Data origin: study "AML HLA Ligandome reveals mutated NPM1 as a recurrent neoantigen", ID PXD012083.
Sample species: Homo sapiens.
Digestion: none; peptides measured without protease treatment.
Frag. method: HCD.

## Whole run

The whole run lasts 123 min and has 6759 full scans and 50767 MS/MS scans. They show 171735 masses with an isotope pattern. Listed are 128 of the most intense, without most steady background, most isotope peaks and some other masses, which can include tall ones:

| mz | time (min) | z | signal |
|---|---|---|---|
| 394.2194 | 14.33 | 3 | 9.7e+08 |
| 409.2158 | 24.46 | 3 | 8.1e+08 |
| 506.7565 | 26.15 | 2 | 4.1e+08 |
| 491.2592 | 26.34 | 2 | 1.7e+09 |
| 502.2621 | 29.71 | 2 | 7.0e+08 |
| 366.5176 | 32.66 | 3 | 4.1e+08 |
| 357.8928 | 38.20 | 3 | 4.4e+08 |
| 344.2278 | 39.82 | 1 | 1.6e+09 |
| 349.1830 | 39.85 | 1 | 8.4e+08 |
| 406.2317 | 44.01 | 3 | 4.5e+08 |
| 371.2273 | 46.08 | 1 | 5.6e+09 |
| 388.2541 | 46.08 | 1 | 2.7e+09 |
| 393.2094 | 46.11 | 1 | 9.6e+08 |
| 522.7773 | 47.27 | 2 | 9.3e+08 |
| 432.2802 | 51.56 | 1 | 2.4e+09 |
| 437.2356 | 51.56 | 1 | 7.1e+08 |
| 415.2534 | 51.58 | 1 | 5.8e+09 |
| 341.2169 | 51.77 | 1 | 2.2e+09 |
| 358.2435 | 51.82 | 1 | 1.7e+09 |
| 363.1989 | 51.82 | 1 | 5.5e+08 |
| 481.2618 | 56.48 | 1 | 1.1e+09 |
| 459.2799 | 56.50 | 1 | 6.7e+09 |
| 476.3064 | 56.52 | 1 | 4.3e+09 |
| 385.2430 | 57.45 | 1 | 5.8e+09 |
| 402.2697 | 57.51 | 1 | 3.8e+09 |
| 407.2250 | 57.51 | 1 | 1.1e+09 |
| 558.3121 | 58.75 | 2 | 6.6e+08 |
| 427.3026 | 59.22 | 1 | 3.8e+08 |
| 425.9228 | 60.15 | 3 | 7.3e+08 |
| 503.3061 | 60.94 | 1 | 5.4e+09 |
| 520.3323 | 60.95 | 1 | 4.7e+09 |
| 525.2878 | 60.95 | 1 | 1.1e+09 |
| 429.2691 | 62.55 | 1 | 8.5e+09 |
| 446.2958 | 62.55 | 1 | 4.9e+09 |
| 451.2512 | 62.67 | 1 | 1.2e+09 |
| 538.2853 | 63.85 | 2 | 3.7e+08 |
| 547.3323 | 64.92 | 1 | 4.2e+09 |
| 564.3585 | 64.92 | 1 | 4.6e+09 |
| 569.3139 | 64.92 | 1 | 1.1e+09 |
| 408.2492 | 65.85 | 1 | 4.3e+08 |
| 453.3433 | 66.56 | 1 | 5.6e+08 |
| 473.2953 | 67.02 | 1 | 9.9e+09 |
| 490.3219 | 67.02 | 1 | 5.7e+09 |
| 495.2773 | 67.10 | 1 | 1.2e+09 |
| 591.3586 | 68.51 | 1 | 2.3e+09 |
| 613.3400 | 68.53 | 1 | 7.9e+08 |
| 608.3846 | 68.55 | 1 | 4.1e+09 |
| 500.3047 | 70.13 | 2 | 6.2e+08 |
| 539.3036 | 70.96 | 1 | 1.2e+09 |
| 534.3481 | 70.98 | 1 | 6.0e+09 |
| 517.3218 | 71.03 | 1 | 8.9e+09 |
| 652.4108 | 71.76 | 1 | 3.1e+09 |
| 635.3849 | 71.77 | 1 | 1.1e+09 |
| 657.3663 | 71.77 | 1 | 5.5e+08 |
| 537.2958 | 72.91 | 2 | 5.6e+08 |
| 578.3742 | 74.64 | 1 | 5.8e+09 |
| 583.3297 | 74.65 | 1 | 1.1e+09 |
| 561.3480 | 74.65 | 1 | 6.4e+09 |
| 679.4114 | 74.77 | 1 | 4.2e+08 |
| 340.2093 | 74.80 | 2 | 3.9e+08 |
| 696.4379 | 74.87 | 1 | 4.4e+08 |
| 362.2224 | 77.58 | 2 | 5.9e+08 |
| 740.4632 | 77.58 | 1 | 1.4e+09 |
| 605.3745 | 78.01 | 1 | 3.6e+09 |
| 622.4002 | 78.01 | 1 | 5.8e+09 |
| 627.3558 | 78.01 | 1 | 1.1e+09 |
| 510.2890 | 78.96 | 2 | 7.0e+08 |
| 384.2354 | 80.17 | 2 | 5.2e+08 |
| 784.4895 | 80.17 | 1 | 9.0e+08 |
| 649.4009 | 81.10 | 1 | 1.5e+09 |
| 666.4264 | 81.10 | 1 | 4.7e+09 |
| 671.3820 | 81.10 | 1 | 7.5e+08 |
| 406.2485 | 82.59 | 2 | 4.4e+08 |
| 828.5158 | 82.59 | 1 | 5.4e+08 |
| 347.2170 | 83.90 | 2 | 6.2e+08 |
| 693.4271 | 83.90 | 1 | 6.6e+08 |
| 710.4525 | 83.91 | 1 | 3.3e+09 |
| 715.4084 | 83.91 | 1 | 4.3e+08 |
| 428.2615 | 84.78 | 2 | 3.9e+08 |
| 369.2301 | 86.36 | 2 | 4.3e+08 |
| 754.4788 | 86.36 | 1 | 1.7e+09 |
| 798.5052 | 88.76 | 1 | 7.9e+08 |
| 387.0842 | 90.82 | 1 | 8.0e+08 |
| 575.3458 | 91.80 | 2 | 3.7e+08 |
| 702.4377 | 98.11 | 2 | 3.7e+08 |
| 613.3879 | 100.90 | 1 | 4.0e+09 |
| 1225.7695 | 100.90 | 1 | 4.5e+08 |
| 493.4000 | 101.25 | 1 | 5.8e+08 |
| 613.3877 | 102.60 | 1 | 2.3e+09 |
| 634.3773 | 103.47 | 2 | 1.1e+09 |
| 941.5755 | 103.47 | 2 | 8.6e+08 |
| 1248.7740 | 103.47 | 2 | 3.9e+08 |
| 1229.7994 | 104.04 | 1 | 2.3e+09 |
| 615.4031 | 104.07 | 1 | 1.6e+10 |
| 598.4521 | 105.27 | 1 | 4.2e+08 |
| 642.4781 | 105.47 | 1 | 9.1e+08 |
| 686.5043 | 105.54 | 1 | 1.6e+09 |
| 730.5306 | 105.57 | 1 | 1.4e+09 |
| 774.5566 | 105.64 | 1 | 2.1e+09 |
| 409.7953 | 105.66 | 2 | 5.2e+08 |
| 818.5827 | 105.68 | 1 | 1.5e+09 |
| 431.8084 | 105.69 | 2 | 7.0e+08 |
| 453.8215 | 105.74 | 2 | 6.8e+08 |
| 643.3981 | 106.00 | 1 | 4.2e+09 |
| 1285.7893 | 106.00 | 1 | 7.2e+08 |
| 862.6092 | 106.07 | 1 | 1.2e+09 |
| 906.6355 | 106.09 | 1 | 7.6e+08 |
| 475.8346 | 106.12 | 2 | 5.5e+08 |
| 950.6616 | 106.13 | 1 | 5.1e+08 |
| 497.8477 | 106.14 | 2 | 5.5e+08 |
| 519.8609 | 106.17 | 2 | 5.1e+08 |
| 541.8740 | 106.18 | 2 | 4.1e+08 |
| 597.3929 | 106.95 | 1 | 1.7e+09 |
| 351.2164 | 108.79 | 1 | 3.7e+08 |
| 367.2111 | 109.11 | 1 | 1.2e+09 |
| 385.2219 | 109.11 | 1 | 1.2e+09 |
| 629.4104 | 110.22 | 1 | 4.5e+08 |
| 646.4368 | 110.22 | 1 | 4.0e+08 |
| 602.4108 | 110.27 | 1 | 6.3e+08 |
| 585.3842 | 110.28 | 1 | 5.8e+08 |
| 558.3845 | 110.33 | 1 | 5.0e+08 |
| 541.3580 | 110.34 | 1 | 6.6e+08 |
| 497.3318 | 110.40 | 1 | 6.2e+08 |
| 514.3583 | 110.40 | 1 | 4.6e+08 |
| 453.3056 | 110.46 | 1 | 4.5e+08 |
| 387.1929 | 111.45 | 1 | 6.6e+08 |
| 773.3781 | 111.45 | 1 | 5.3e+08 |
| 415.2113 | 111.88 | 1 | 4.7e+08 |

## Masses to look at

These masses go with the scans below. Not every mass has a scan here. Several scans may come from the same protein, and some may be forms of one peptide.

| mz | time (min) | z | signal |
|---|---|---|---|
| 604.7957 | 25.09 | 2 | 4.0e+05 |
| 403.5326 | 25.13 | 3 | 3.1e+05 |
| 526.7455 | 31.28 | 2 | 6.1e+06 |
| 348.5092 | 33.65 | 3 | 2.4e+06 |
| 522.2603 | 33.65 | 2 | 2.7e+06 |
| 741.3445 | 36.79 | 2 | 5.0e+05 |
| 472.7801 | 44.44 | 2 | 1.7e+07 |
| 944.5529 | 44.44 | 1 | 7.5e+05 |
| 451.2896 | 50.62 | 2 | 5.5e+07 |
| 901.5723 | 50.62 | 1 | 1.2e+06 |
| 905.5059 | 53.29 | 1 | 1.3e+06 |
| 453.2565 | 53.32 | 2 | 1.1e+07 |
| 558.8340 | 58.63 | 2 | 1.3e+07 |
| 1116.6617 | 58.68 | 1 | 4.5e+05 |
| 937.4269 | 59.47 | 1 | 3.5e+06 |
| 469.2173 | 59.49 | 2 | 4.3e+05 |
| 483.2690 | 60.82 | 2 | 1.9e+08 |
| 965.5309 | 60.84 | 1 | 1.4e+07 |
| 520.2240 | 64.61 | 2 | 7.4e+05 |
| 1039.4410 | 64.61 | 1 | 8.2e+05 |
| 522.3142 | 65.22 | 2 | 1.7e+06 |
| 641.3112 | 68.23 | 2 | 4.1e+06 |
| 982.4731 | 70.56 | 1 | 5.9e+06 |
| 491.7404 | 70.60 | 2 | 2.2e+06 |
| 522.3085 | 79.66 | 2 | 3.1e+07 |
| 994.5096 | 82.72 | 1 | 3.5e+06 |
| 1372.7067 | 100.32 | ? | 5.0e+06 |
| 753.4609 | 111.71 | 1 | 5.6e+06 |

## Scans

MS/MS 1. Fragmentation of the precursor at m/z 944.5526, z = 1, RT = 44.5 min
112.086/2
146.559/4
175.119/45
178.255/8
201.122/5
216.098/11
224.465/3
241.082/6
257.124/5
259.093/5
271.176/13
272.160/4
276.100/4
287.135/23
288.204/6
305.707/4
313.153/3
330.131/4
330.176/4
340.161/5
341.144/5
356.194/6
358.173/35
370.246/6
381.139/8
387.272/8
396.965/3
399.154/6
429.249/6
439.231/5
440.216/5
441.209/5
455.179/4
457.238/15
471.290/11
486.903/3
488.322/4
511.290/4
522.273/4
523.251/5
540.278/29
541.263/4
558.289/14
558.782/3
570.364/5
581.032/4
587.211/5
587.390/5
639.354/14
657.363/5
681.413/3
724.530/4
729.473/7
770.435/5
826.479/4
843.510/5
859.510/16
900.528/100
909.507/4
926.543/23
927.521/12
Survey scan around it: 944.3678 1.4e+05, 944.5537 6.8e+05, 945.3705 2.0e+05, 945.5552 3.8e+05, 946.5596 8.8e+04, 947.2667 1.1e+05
What each peak is:
* 175.119 = y1
* 288.204 = y2
* 387.272 = y3
* 488.322 = y4
* 587.390 = y5
* 729.473 = y7
* 843.510 = y8
* 216.098 = b2
* 287.135 = b3
* 358.173 = b4
* 457.238 = b5
* 558.289 = b6
* 657.363 = b7
* 770.435 = b8
* 471.290 = y4-NH3
* 570.364 = y5-NH3
* 826.479 = y8-NH3
* 340.161 = b4-H2O
* 341.144 = b4-NH3
* 439.231 = b5-H2O
* 440.216 = b5-NH3
* 540.278 = b6-H2O
* 541.263 = b6-NH3
* 639.354 = b7-H2O
* 330.176 = a4
* 429.249 = a5
* 926.543 = parent-H2O
* 927.521 = parent-NH3
* 201.122 = VT internal
* 257.124 = NAA internal
* 272.160 = AVT internal
* 356.194 = NAAV internal
* 112.086 = Imm-R-NH3
Peptide: TNAAVTVLR, 99%
Source protein: T-complex protein 1 subunit theta (CCT8, P50990)

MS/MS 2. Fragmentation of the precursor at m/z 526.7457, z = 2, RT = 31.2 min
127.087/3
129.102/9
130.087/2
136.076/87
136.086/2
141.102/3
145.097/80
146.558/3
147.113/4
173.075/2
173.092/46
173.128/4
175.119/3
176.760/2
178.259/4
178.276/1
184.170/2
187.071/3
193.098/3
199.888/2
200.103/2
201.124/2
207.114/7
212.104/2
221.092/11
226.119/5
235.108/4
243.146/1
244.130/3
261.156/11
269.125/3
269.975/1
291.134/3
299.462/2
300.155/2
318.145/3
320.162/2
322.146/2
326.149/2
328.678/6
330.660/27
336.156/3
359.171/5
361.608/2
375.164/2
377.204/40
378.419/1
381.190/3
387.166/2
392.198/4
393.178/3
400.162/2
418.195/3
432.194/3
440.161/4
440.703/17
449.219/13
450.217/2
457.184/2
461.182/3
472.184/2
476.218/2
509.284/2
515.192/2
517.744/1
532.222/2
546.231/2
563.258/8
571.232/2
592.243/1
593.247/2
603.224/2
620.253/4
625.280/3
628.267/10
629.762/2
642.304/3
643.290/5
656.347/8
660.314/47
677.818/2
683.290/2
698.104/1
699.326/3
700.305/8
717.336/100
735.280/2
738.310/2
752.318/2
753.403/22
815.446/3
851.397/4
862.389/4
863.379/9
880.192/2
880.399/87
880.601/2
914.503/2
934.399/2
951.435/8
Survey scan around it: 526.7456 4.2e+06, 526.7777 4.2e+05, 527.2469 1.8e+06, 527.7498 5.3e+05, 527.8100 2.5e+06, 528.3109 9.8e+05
What each peak is:
* 147.113 = y1
* 261.156 = y2
* 392.198 = y3
* 449.219 = y4
* 563.258 = y5
* 660.314 = y6
* 330.660 = y6(2+)
* 717.336 = y7
* 359.171 = y7(2+)
* 880.399 = y8
* 440.703 = y8(2+)
* 951.435 = y9
* 476.218 = y9(2+)
* 173.092 = b2
* 336.156 = b3
* 393.178 = b4
* 129.102 = y1-H2O
* 130.087 = y1-NH3
* 243.146 = y2-H2O
* 244.130 = y2-NH3
* 432.194 = y4-NH3
* 546.231 = y5-NH3
* 322.146 = y6-NH3(2+)
* 700.305 = y7-NH3
* 863.379 = y8-NH3
* 318.145 = b3-H2O
* 375.164 = b4-H2O
* 643.290 = b7-H2O
* 145.097 = a2
* 517.744 = parent-H2O(2+)
* 193.098 = YG-CO internal
* 207.114 = AY-CO internal
* 212.104 = PN internal
* 221.092 = YG internal
* 235.108 = AY internal
* 269.125 = GPN internal
* 326.149 = GPNG internal
* 400.162 = PNGM internal
* 136.076 = Imm-Y
Peptide: TAYGPNGMNK, 99%
Source protein: T-complex protein 1 subunit theta (CCT8, P50990)

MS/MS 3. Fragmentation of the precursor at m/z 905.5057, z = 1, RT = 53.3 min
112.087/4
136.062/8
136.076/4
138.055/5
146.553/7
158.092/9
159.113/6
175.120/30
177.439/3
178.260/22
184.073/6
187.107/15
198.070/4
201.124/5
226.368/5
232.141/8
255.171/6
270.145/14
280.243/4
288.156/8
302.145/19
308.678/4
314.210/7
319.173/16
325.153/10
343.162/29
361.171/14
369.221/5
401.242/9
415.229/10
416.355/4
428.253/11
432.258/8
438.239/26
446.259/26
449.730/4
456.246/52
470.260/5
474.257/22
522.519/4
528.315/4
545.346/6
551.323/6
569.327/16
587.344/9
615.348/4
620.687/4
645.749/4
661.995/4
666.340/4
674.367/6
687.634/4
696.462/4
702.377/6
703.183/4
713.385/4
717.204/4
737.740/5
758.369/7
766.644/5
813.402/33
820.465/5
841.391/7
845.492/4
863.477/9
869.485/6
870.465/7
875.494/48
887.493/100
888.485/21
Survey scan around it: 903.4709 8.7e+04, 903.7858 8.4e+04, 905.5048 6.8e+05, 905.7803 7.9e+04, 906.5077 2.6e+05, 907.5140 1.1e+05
What each peak is:
* 175.120 = y1
* 232.141 = y2
* 319.173 = y3
* 432.258 = y4
* 545.346 = y5
* 187.107 = b2
* 361.171 = b4
* 474.257 = b5
* 587.344 = b6
* 674.367 = b7
* 415.229 = y4-NH3
* 528.315 = y5-NH3
* 615.348 = y6-NH3
* 702.377 = y7-NH3
* 343.162 = b4-H2O
* 456.246 = b5-H2O
* 569.327 = b6-H2O
* 713.385 = b8-H2O
* 159.113 = a2
* 446.259 = a5
* 887.493 = parent-H2O
* 888.485 = parent-NH3
* 201.124 = SL internal
* 270.145 = SSL-H2O internal
* 288.156 = SSL internal
* 314.210 = SLI internal
* 401.242 = SSLI internal
* 112.087 = Imm-R-NH3
Peptide: SVSSLISGR, 99%
Source protein: Leucine zipper putative tumor suppressor 2 (LZTS2, Q9BRK4)

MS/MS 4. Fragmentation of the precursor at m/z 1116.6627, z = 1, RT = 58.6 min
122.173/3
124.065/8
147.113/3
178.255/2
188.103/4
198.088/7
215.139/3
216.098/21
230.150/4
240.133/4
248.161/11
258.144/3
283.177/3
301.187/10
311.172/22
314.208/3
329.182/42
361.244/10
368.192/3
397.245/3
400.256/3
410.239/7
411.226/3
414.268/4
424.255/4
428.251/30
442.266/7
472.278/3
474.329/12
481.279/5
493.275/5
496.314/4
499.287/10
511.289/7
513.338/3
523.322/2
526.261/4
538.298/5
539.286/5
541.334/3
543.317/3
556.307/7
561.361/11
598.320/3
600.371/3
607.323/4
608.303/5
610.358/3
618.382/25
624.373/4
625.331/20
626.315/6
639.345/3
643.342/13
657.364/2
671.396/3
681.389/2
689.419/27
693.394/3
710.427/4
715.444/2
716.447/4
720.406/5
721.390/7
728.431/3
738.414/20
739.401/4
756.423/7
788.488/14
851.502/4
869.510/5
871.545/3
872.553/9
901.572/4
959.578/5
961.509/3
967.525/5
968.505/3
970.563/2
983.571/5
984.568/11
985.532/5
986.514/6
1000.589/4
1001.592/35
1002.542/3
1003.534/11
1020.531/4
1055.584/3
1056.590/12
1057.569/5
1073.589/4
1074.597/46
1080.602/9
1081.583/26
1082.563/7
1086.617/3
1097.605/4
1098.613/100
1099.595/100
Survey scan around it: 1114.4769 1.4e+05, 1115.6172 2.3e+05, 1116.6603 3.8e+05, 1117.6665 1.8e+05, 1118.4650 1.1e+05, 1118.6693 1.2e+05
What each peak is:
* 147.113 = y1
* 248.161 = y2
* 361.244 = y3
* 474.329 = y4
* 561.361 = y5
* 618.382 = y6
* 689.419 = y7
* 788.488 = y8
* 901.572 = y9
* 216.098 = b2
* 329.182 = b3
* 428.251 = b4
* 499.287 = b5
* 556.307 = b6
* 643.342 = b7
* 756.423 = b8
* 869.510 = b9
* 970.563 = b10
* 230.150 = y2-H2O
* 600.371 = y6-H2O
* 481.279 = b5-H2O
* 538.298 = b6-H2O
* 539.286 = b6-NH3
* 625.331 = b7-H2O
* 626.315 = b7-NH3
* 738.414 = b8-H2O
* 739.401 = b8-NH3
* 851.502 = b9-H2O
* 188.103 = a2
* 301.187 = a3
* 400.256 = a4
* 728.431 = a8
* 240.133 = GSL-H2O internal
* 258.144 = GSL internal
* 314.208 = TIV internal
Peptide: NTIVAGSLITK, 99%
Source protein: Pre-mRNA-processing factor 40 homolog A (PRPF40A, O75400)

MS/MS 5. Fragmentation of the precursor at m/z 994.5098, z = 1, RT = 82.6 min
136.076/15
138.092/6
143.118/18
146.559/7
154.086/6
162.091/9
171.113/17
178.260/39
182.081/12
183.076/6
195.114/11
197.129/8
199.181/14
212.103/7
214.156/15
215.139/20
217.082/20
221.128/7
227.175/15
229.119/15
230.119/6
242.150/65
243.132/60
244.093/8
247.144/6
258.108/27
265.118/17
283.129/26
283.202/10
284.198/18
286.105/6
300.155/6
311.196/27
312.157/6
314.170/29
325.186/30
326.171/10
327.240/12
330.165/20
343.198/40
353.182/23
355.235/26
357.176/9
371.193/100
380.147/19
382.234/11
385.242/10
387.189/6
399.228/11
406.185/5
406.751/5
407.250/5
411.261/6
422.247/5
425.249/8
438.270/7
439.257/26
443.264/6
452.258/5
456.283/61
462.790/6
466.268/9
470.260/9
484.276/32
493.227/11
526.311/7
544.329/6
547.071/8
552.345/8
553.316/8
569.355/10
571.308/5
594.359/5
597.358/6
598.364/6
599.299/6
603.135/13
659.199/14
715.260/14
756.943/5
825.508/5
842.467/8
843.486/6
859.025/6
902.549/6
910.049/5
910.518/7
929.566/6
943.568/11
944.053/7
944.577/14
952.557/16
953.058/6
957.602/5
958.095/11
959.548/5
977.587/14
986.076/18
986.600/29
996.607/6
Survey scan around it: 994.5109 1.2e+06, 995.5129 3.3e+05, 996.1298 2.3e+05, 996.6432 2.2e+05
What each peak is:
* 182.081 = y1
* 283.129 = y2
* 243.132 = b2
* 314.170 = b3
* 371.193 = b4
* 484.276 = b5
* 597.358 = b6
* 265.118 = y2-H2O
* 380.147 = y3-H2O
* 493.227 = y4-H2O
* 353.182 = b4-H2O
* 466.268 = b5-H2O
* 215.139 = a2
* 343.198 = a4
* 456.283 = a5
* 242.150 = AGI internal
* 258.108 = EAG internal
* 284.198 = GIL internal
* 312.157 = LDT-H2O internal
* 330.165 = LDT internal
* 355.235 = AGIL internal
* 136.076 = Imm-Y
Peptide: LEAGILDTY, 99%
Source protein: T-complex protein 1 subunit theta (CCT8, P50990)

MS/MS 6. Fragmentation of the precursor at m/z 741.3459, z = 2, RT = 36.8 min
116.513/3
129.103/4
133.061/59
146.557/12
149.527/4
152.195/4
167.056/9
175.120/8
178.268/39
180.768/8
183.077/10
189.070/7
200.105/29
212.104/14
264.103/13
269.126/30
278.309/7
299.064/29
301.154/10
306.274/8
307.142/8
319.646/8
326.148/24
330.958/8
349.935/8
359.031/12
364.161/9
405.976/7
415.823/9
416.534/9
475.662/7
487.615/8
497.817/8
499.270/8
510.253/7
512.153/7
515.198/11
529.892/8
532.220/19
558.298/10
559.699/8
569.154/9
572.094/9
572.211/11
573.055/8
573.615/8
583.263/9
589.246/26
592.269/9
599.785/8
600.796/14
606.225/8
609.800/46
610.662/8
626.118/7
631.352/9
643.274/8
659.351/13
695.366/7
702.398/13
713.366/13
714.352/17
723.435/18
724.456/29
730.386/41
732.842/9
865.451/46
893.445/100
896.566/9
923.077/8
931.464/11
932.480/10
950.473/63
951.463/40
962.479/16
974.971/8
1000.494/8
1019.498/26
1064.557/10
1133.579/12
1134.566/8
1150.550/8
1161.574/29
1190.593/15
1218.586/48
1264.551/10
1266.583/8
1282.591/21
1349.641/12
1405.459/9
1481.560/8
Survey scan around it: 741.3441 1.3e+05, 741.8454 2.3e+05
What each peak is:
* 133.061 = y1
* 264.103 = y2
* 532.220 = y5
* 589.246 = y6
* 1282.591 = y12
* 200.105 = b2
* 301.154 = b3
* 558.298 = b5
* 659.351 = b6
* 730.386 = b7
* 893.445 = b8
* 950.473 = b9
* 1161.574 = b11
* 1218.586 = b12
* 609.800 = b12(2+)
* 1349.641 = b13
* 515.198 = y5-NH3
* 572.211 = y6-NH3
* 183.077 = b2-NH3
* 713.366 = b7-NH3
* 932.480 = b9-H2O
* 600.796 = b12-H2O(2+)
* 631.352 = a6
* 702.398 = a7
* 865.451 = a8
* 1133.579 = a11
* 1190.593 = a12
* 732.842 = parent-NH3(2+)
* 189.070 = GM internal
* 212.104 = PN internal
* 269.126 = GPN internal
* 326.148 = GPNG internal
Peptide: AQTTRTAYGPNGMN, 99%
Source protein: T-complex protein 1 subunit theta (CCT8, P50990)

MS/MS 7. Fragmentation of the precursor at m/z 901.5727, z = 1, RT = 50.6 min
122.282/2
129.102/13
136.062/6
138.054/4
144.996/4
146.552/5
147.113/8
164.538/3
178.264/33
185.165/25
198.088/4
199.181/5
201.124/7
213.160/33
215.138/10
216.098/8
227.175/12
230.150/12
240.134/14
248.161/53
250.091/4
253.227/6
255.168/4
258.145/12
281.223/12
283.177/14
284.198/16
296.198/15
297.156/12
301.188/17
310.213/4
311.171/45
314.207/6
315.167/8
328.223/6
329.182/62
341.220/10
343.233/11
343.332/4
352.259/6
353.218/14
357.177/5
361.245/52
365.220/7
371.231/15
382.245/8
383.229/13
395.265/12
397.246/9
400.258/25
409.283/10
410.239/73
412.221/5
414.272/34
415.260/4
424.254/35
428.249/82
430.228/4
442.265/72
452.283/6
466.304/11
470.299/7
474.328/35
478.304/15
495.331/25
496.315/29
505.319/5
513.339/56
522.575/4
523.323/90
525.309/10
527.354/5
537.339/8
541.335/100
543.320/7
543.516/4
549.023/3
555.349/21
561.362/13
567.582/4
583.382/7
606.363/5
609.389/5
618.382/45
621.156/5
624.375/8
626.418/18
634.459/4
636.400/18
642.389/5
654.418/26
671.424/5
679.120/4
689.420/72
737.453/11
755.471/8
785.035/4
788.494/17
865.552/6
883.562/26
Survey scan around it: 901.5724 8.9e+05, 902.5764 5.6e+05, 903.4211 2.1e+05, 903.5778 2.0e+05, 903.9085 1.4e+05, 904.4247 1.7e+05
Relative to scan 4, the neutral mass is about 215.09 Da lighter. The peaks in common include scan 4's y1, y2, y3, y4, y5, y6, y7 and y8. Moved by the same mass: that scan's b4 to 213.160 (b2 here), b5 to 284.198 (b3 here), b6 to 341.220 (b4 here), b7 to 428.249 (b5 here), b8 to 541.335 (b6 here).
What each peak is:
* 147.113 = y1
* 248.161 = y2
* 361.245 = y3
* 474.328 = y4
* 561.362 = y5
* 618.382 = y6
* 689.420 = y7
* 788.494 = y8
* 213.160 = b2
* 284.198 = b3
* 341.220 = b4
* 428.249 = b5
* 541.335 = b6
* 654.418 = b7
* 755.471 = b8
* 129.102 = y1-H2O
* 230.150 = y2-H2O
* 343.233 = y3-H2O
* 410.239 = b5-H2O
* 523.323 = b6-H2O
* 737.453 = b8-H2O
* 185.165 = a2
* 400.258 = a5
* 513.339 = a6
* 883.562 = parent-H2O
* 198.088 = AGS-H2O internal
* 199.181 = LI-CO internal
* 201.124 = SL internal
* 215.138 = IT internal
* 216.098 = AGS internal
* 227.175 = LI internal
* 240.134 = GSL-H2O internal
* 258.145 = GSL internal
* 296.198 = SLI-H2O internal
* 310.213 = LIT-H2O internal
* 314.207 = SLI internal
* 315.167 = VAGS internal
* 328.223 = LIT internal
* 329.182 = AGSL internal
* 371.231 = GSLI internal
Peptide: IVAGSLITK, 99%
Source protein: Pre-mRNA-processing factor 40 homolog A (PRPF40A, O75400)

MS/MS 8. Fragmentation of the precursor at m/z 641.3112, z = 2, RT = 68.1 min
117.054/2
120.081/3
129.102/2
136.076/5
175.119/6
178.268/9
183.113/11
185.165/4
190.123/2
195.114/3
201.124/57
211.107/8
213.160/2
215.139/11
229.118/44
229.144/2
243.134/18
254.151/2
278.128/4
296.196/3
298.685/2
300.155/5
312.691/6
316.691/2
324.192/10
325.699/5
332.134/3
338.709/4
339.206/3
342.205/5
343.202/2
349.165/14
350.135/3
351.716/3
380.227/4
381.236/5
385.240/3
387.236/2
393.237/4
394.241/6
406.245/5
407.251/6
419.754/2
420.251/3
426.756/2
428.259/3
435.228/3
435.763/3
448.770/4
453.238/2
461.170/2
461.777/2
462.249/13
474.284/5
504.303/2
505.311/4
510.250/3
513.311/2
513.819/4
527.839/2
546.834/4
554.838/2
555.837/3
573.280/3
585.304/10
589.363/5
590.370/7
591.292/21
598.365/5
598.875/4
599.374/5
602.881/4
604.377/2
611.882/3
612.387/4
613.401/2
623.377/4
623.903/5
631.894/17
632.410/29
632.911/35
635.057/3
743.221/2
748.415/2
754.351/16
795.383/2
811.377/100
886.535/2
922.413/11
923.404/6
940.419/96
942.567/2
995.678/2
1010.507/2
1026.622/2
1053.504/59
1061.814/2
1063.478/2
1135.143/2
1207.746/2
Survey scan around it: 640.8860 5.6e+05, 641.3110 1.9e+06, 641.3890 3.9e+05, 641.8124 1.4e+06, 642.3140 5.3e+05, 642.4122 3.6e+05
What each peak is:
* 175.119 = y1
* 278.128 = y2
* 349.165 = y3
* 462.249 = y4
* 591.292 = y5
* 754.351 = y6
* 811.377 = y7
* 940.419 = y8
* 1053.504 = y9
* 229.118 = b2
* 342.205 = b3
* 573.280 = y5-H2O
* 922.413 = y8-H2O
* 211.107 = b2-H2O
* 324.192 = b3-H2O
* 453.238 = b4-H2O
* 201.124 = a2
* 185.165 = VI-CO internal
* 213.160 = VI internal
* 215.139 = IE-CO internal
* 243.134 = IE internal
* 300.155 = IEG internal
* 350.135 = EGY internal
* 136.076 = Imm-Y
Peptide: EVIEGYEIACR, 99%
Source protein: T-complex protein 1 subunit theta (CCT8, P50990)

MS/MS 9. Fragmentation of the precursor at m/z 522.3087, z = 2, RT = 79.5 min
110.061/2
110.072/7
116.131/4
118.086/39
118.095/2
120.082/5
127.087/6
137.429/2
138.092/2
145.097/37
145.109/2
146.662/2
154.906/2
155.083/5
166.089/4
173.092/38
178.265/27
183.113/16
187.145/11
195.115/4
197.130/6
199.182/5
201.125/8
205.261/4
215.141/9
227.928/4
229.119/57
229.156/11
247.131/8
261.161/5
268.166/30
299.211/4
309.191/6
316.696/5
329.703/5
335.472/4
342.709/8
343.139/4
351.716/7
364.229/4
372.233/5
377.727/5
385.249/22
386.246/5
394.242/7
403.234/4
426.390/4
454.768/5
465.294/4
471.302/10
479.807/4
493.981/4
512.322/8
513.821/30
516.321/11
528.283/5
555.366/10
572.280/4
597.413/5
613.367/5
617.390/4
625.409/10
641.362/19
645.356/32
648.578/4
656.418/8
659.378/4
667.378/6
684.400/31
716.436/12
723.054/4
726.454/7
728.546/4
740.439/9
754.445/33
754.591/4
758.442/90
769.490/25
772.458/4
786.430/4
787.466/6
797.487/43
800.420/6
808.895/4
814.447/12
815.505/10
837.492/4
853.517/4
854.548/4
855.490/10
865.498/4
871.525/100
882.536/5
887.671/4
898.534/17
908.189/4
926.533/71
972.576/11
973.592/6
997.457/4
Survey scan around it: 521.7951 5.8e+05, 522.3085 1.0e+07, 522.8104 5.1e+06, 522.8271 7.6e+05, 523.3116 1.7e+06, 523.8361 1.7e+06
What each peak is:
* 118.086 = y1
* 247.131 = y2
* 645.356 = y5
* 758.442 = y6
* 871.525 = y7
* 972.576 = y8
* 173.092 = b2
* 555.366 = b5
* 684.400 = b6
* 342.709 = b6(2+)
* 797.487 = b7
* 926.533 = b8
* 229.119 = y2-H2O
* 740.439 = y6-H2O
* 853.517 = y7-H2O
* 155.083 = b2-H2O
* 268.166 = b3-H2O
* 667.378 = b6-NH3
* 454.768 = b8-H2O(2+)
* 145.097 = a2
* 769.490 = a7
* 898.534 = a8
* 187.145 = TI-CO internal
* 197.130 = TI-H2O internal
* 215.141 = TI internal
* 512.322 = ILRE internal
* 528.283 = RELE internal
Peptide: ATILRELEV, 99%
Source protein: T-complex protein 1 subunit theta (CCT8, P50990)

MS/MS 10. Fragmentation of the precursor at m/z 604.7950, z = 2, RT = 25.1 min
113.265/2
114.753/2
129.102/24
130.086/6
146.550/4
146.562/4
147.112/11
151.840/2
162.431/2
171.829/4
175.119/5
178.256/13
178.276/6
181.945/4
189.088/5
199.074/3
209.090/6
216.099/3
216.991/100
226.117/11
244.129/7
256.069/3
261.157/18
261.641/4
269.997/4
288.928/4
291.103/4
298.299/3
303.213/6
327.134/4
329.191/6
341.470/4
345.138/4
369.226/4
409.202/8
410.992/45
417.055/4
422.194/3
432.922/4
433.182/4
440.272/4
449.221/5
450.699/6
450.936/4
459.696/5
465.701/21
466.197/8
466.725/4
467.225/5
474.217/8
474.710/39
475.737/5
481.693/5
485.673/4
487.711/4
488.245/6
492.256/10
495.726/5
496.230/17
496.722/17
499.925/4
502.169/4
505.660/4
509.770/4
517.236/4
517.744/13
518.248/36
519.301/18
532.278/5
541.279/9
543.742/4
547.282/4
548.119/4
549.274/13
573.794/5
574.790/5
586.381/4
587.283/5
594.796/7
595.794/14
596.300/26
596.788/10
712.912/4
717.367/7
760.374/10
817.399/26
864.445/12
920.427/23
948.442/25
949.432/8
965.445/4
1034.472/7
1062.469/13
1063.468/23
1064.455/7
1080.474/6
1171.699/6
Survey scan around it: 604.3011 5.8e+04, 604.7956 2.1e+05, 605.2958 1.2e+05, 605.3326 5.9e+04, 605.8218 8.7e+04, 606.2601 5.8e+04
Compared with scan 2, the neutral mass is about 156.10 Da heavier. The peaks in common include scan 2's y1, y2 and y4. Shifted by that mass: that scan's b2 to 329.191 (b3 here), b3 to 492.256 (b4 here), b4 to 549.274 (b5 here).
What each peak is:
* 147.112 = y1
* 261.157 = y2
* 449.221 = y4
* 329.191 = b3
* 492.256 = b4
* 549.274 = b5
* 760.374 = b7
* 817.399 = b8
* 409.202 = b8(2+)
* 948.442 = b9
* 1062.469 = b10
* 129.102 = y1-H2O
* 130.086 = y1-NH3
* 244.129 = y2-NH3
* 1034.472 = y10-H2O
* 517.744 = y10-H2O(2+)
* 595.794 = parent-H2O(2+)
Peptide: RTAYGPNGMNK, 99%
Source protein: T-complex protein 1 subunit theta (CCT8, P50990)

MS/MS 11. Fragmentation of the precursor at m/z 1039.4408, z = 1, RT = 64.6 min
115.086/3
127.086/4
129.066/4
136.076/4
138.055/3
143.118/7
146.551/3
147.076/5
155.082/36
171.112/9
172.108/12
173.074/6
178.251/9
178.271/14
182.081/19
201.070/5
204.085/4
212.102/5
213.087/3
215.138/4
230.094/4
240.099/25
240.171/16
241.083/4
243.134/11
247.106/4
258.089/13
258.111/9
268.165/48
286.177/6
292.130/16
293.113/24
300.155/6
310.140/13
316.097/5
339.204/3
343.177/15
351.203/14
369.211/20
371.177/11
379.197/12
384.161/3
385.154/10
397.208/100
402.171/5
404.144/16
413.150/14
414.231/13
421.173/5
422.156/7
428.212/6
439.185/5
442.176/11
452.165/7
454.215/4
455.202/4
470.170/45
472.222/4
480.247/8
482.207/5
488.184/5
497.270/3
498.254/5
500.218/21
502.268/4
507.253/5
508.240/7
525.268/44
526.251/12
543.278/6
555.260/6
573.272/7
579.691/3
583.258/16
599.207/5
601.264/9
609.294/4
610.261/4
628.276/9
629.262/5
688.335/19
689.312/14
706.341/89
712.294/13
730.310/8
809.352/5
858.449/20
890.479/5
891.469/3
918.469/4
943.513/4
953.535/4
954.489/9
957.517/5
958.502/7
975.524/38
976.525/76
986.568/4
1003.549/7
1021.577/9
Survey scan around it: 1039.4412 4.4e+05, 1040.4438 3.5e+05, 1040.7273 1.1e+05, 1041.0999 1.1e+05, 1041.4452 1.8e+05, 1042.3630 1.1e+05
What each peak is:
* 182.081 = y1
* 310.140 = y2
* 439.185 = y3
* 609.294 = y5
* 706.341 = y6
* 809.352 = y7
* 488.184 = b5
* 601.264 = b6
* 730.310 = b7
* 292.130 = y2-H2O
* 421.173 = y3-H2O
* 688.335 = y6-H2O
* 689.312 = y6-NH3
* 413.150 = b4-H2O
* 470.170 = b5-H2O
* 583.258 = b6-H2O
* 712.294 = b7-H2O
* 573.272 = a6
* 268.165 = PGL internal
* 300.155 = GLE internal
* 371.177 = CPGL internal
* 397.208 = PGLE internal
* 428.212 = GLEQ internal
* 525.268 = PGLEQ internal
* 136.076 = Imm-Y
Peptide: ETCPGLEQY, 99%
Source protein: T-complex protein 1 subunit theta (CCT8, P50990)

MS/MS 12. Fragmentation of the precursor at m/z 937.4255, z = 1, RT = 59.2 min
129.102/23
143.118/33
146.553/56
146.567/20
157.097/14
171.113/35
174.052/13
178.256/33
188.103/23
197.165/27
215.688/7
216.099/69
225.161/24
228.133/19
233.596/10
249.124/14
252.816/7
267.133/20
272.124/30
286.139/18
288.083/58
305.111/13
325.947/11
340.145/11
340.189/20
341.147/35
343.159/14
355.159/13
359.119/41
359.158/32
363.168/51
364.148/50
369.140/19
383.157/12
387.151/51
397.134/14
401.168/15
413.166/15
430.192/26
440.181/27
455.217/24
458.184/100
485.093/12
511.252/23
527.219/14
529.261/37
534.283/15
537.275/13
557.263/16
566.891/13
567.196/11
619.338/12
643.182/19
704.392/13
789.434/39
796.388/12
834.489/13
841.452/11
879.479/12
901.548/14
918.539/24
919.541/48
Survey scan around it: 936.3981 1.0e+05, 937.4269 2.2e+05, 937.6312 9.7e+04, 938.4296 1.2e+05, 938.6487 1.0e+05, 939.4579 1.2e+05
What each peak is:
* 267.133 = y2
* 537.275 = y5
* 171.113 = b2
* 286.139 = b3
* 401.168 = b4
* 458.184 = b5
* 557.263 = b6
* 249.124 = y2-H2O
* 363.168 = y3-H2O
* 383.157 = b4-H2O
* 440.181 = b5-H2O
* 143.118 = a2
* 430.192 = a5
* 529.261 = a6
Peptide: AVDDGVNTF, 99%
Source protein: T-complex protein 1 subunit theta (CCT8, P50990)

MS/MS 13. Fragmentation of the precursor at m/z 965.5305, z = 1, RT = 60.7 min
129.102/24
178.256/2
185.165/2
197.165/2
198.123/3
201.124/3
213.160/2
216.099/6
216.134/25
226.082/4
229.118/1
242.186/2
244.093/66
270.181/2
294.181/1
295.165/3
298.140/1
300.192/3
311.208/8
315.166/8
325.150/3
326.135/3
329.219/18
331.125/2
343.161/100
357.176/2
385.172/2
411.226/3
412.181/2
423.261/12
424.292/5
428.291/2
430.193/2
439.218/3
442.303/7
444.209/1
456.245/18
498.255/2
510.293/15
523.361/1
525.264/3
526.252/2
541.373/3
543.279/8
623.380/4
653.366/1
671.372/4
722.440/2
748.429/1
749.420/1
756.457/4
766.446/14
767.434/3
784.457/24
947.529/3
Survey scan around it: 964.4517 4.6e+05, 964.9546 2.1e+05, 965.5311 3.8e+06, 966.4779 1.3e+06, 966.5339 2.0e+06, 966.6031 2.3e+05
What each peak is:
* 295.165 = y2
* 423.261 = y3
* 510.293 = y4
* 623.380 = y5
* 722.440 = y6
* 244.093 = b2
* 343.161 = b3
* 456.245 = b4
* 543.279 = b5
* 671.372 = b6
* 784.457 = b7
* 439.218 = b4-NH3
* 525.264 = b5-H2O
* 526.252 = b5-NH3
* 653.366 = b6-H2O
* 766.446 = b7-H2O
* 767.434 = b7-NH3
* 216.099 = a2
* 315.166 = a3
* 756.457 = a7
* 947.529 = parent-H2O
* 185.165 = VI-CO internal
* 198.123 = SK-H2O internal
* 201.124 = IS internal
* 213.160 = VI internal
* 216.134 = SK internal
* 229.118 = EV internal
* 242.186 = KL internal
* 300.192 = VIS internal
* 311.208 = ISK-H2O internal
* 329.219 = ISK internal
* 442.303 = ISKL internal
Peptide: NEVISKLY, 99%
Source protein: T-complex protein 1 subunit theta (CCT8, P50990)

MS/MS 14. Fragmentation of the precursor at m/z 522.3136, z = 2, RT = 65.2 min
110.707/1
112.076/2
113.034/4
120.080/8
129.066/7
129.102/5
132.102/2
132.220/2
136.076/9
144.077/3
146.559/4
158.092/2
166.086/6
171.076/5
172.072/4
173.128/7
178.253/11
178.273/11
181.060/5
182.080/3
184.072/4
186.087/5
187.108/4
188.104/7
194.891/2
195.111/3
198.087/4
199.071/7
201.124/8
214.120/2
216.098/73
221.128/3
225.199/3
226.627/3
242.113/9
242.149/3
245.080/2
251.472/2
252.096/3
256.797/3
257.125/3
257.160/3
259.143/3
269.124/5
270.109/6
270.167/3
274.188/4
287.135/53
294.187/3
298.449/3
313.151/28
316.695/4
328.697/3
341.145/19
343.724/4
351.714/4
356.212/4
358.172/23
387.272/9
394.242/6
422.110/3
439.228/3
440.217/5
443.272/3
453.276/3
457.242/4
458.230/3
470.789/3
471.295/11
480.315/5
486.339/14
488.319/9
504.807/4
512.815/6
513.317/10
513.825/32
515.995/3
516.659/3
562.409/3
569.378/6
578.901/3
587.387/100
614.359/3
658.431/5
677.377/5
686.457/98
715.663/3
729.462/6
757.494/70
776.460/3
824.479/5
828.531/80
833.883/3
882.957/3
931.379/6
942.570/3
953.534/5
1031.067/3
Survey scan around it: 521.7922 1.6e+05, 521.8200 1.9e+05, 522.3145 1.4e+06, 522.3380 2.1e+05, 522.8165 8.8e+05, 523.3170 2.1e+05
Compared with scan 1, the neutral mass is about 99.07 Da heavier. Shared peaks include scan 1's b2, b3, b4 and b5. Shifted by that mass: scan 1's y1 to 274.188 (y2 here), y2 to 387.272 (y3 here), y3 to 486.339 (y4 here), y4 to 587.387 (y5 here), y5 to 686.457 (y6 here).
What each peak is:
* 274.188 = y2
* 387.272 = y3
* 486.339 = y4
* 587.387 = y5
* 686.457 = y6
* 757.494 = y7
* 828.531 = y8
* 942.570 = y9
* 216.098 = b2
* 287.135 = b3
* 358.172 = b4
* 457.242 = b5
* 257.160 = y2-NH3
* 569.378 = y5-H2O
* 198.087 = b2-H2O
* 199.071 = b2-NH3
* 269.124 = b3-H2O
* 270.109 = b3-NH3
* 341.145 = b4-NH3
* 439.228 = b5-H2O
* 440.217 = b5-NH3
* 188.104 = a2
* 259.143 = a3
* 158.092 = NA-CO internal
* 173.128 = VT-CO internal
* 186.087 = NA internal
* 201.124 = VT internal
* 242.149 = AAV internal
* 257.125 = NAA internal
Peptide: TNAAVTVLRV, 99%
Source protein: T-complex protein 1 subunit theta (CCT8, P50990)

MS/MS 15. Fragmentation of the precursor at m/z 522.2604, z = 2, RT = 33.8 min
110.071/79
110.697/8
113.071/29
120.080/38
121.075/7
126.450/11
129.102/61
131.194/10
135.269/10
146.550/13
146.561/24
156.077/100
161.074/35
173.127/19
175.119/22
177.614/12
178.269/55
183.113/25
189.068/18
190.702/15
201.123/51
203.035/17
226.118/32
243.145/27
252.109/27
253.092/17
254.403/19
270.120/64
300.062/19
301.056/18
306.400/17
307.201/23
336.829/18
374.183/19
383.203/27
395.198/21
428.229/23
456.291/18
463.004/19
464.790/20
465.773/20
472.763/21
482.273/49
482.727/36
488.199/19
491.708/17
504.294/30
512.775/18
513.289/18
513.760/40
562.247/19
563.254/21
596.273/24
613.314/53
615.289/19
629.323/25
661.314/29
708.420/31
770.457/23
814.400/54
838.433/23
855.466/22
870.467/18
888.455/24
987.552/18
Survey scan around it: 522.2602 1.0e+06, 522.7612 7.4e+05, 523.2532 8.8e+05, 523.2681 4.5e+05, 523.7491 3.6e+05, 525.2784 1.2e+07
What each peak is:
* 156.077 = y1
* 270.120 = y2
* 383.203 = y3
* 482.273 = y4
* 613.314 = y5
* 855.466 = y7
* 428.229 = y7(2+)
* 189.068 = b2
* 562.247 = b5
* 661.314 = b6
* 888.455 = b8
* 252.109 = y2-H2O
* 253.092 = y2-NH3
* 838.433 = y7-NH3
* 161.074 = a2
* 374.183 = MNK internal
* 110.071 = Imm-H
Peptide: GMNKMVINH, 99%
Source protein: T-complex protein 1 subunit theta (CCT8, P50990)

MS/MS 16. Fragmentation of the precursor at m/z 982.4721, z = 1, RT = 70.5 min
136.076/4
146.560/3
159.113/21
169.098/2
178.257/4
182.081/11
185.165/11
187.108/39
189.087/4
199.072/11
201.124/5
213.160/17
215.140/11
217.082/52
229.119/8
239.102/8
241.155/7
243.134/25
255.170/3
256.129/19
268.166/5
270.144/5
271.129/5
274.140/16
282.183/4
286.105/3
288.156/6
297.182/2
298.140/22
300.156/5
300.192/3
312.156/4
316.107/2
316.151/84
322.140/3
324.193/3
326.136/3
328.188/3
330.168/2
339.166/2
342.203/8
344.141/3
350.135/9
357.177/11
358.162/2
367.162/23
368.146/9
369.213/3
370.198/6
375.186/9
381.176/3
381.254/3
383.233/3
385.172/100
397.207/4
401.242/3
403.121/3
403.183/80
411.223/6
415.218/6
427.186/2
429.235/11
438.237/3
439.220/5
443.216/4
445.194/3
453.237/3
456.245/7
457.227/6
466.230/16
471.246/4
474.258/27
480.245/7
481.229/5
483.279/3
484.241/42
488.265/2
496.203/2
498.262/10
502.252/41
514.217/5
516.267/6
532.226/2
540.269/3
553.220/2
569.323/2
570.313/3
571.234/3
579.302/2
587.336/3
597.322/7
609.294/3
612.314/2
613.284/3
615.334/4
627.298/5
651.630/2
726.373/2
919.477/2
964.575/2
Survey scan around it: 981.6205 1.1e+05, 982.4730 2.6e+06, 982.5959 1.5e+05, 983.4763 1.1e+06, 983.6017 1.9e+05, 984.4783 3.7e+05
What each peak is:
* 182.081 = y1
* 239.102 = y2
* 368.146 = y3
* 481.229 = y4
* 187.108 = b2
* 274.140 = b3
* 403.183 = b4
* 502.252 = b5
* 615.334 = b6
* 350.135 = y3-H2O
* 385.172 = b4-H2O
* 484.241 = b5-H2O
* 597.322 = b6-H2O
* 726.373 = b7-H2O
* 159.113 = a2
* 375.186 = a4
* 474.258 = a5
* 587.336 = a6
* 298.140 = VSE-H2O internal
* 300.156 = IEG internal
* 316.151 = VSE internal
* 324.193 = EVI-H2O internal
* 342.203 = EVI internal
* 415.218 = VSEV internal
* 429.235 = SEVI internal
* 471.246 = EVIE internal
* 136.076 = Imm-Y
Peptide: SVSEVIEGY, 99%
Source protein: T-complex protein 1 subunit theta (CCT8, P50990)

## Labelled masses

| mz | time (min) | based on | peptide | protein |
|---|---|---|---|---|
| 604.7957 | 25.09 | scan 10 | RTAYGPNGMNK | CCT8 |
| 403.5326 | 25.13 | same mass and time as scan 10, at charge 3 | RTAYGPNGMNK | CCT8 |
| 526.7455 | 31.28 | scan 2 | TAYGPNGMNK | CCT8 |
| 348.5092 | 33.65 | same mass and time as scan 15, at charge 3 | GMNKMVINH | CCT8 |
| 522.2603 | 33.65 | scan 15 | GMNKMVINH | CCT8 |
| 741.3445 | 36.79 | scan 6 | AQTTRTAYGPNGMN | CCT8 |
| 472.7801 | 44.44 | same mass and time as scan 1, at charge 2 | TNAAVTVLR | CCT8 |
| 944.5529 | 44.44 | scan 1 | TNAAVTVLR | CCT8 |
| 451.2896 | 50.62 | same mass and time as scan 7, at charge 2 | IVAGSLITK | PRPF40A |
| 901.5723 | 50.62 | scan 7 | IVAGSLITK | PRPF40A |
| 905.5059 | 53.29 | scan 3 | SVSSLISGR | LZTS2 |
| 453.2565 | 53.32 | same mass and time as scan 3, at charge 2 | SVSSLISGR | LZTS2 |
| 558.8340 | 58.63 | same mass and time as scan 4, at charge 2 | NTIVAGSLITK | PRPF40A |
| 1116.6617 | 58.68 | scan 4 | NTIVAGSLITK | PRPF40A |
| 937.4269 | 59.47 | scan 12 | AVDDGVNTF | CCT8 |
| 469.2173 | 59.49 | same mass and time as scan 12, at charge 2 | AVDDGVNTF | CCT8 |
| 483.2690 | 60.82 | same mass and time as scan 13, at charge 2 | NEVISKLY | CCT8 |
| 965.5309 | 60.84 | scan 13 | NEVISKLY | CCT8 |
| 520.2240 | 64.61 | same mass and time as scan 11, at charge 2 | ETCPGLEQY | CCT8 |
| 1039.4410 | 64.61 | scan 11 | ETCPGLEQY | CCT8 |
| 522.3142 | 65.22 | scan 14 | TNAAVTVLRV | CCT8 |
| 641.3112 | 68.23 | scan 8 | EVIEGYEIACR | CCT8 |
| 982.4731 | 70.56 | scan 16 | SVSEVIEGY | CCT8 |
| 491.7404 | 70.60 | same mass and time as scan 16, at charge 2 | SVSEVIEGY | CCT8 |
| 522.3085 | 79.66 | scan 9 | ATILRELEV | CCT8 |
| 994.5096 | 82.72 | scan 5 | LEAGILDTY | CCT8 |
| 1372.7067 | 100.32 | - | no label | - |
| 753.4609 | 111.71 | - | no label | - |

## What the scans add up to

- Scans 1, 2, 5, 6, 8, 9, 10, 11, 12, 13, 14, 15 and 16: 13 peptides of T-complex protein 1 subunit theta (CCT8, P50990). These scans cover residues 40-59, 70-78, 124-137, 391-399, 428-436, 461-468, 493-501 and 512-521 of its 548 residues.
- Scans 4 and 7: 2 peptides of Pre-mRNA-processing factor 40 homolog A (PRPF40A, O75400). These scans cover residues 223-233 of its 957 residues.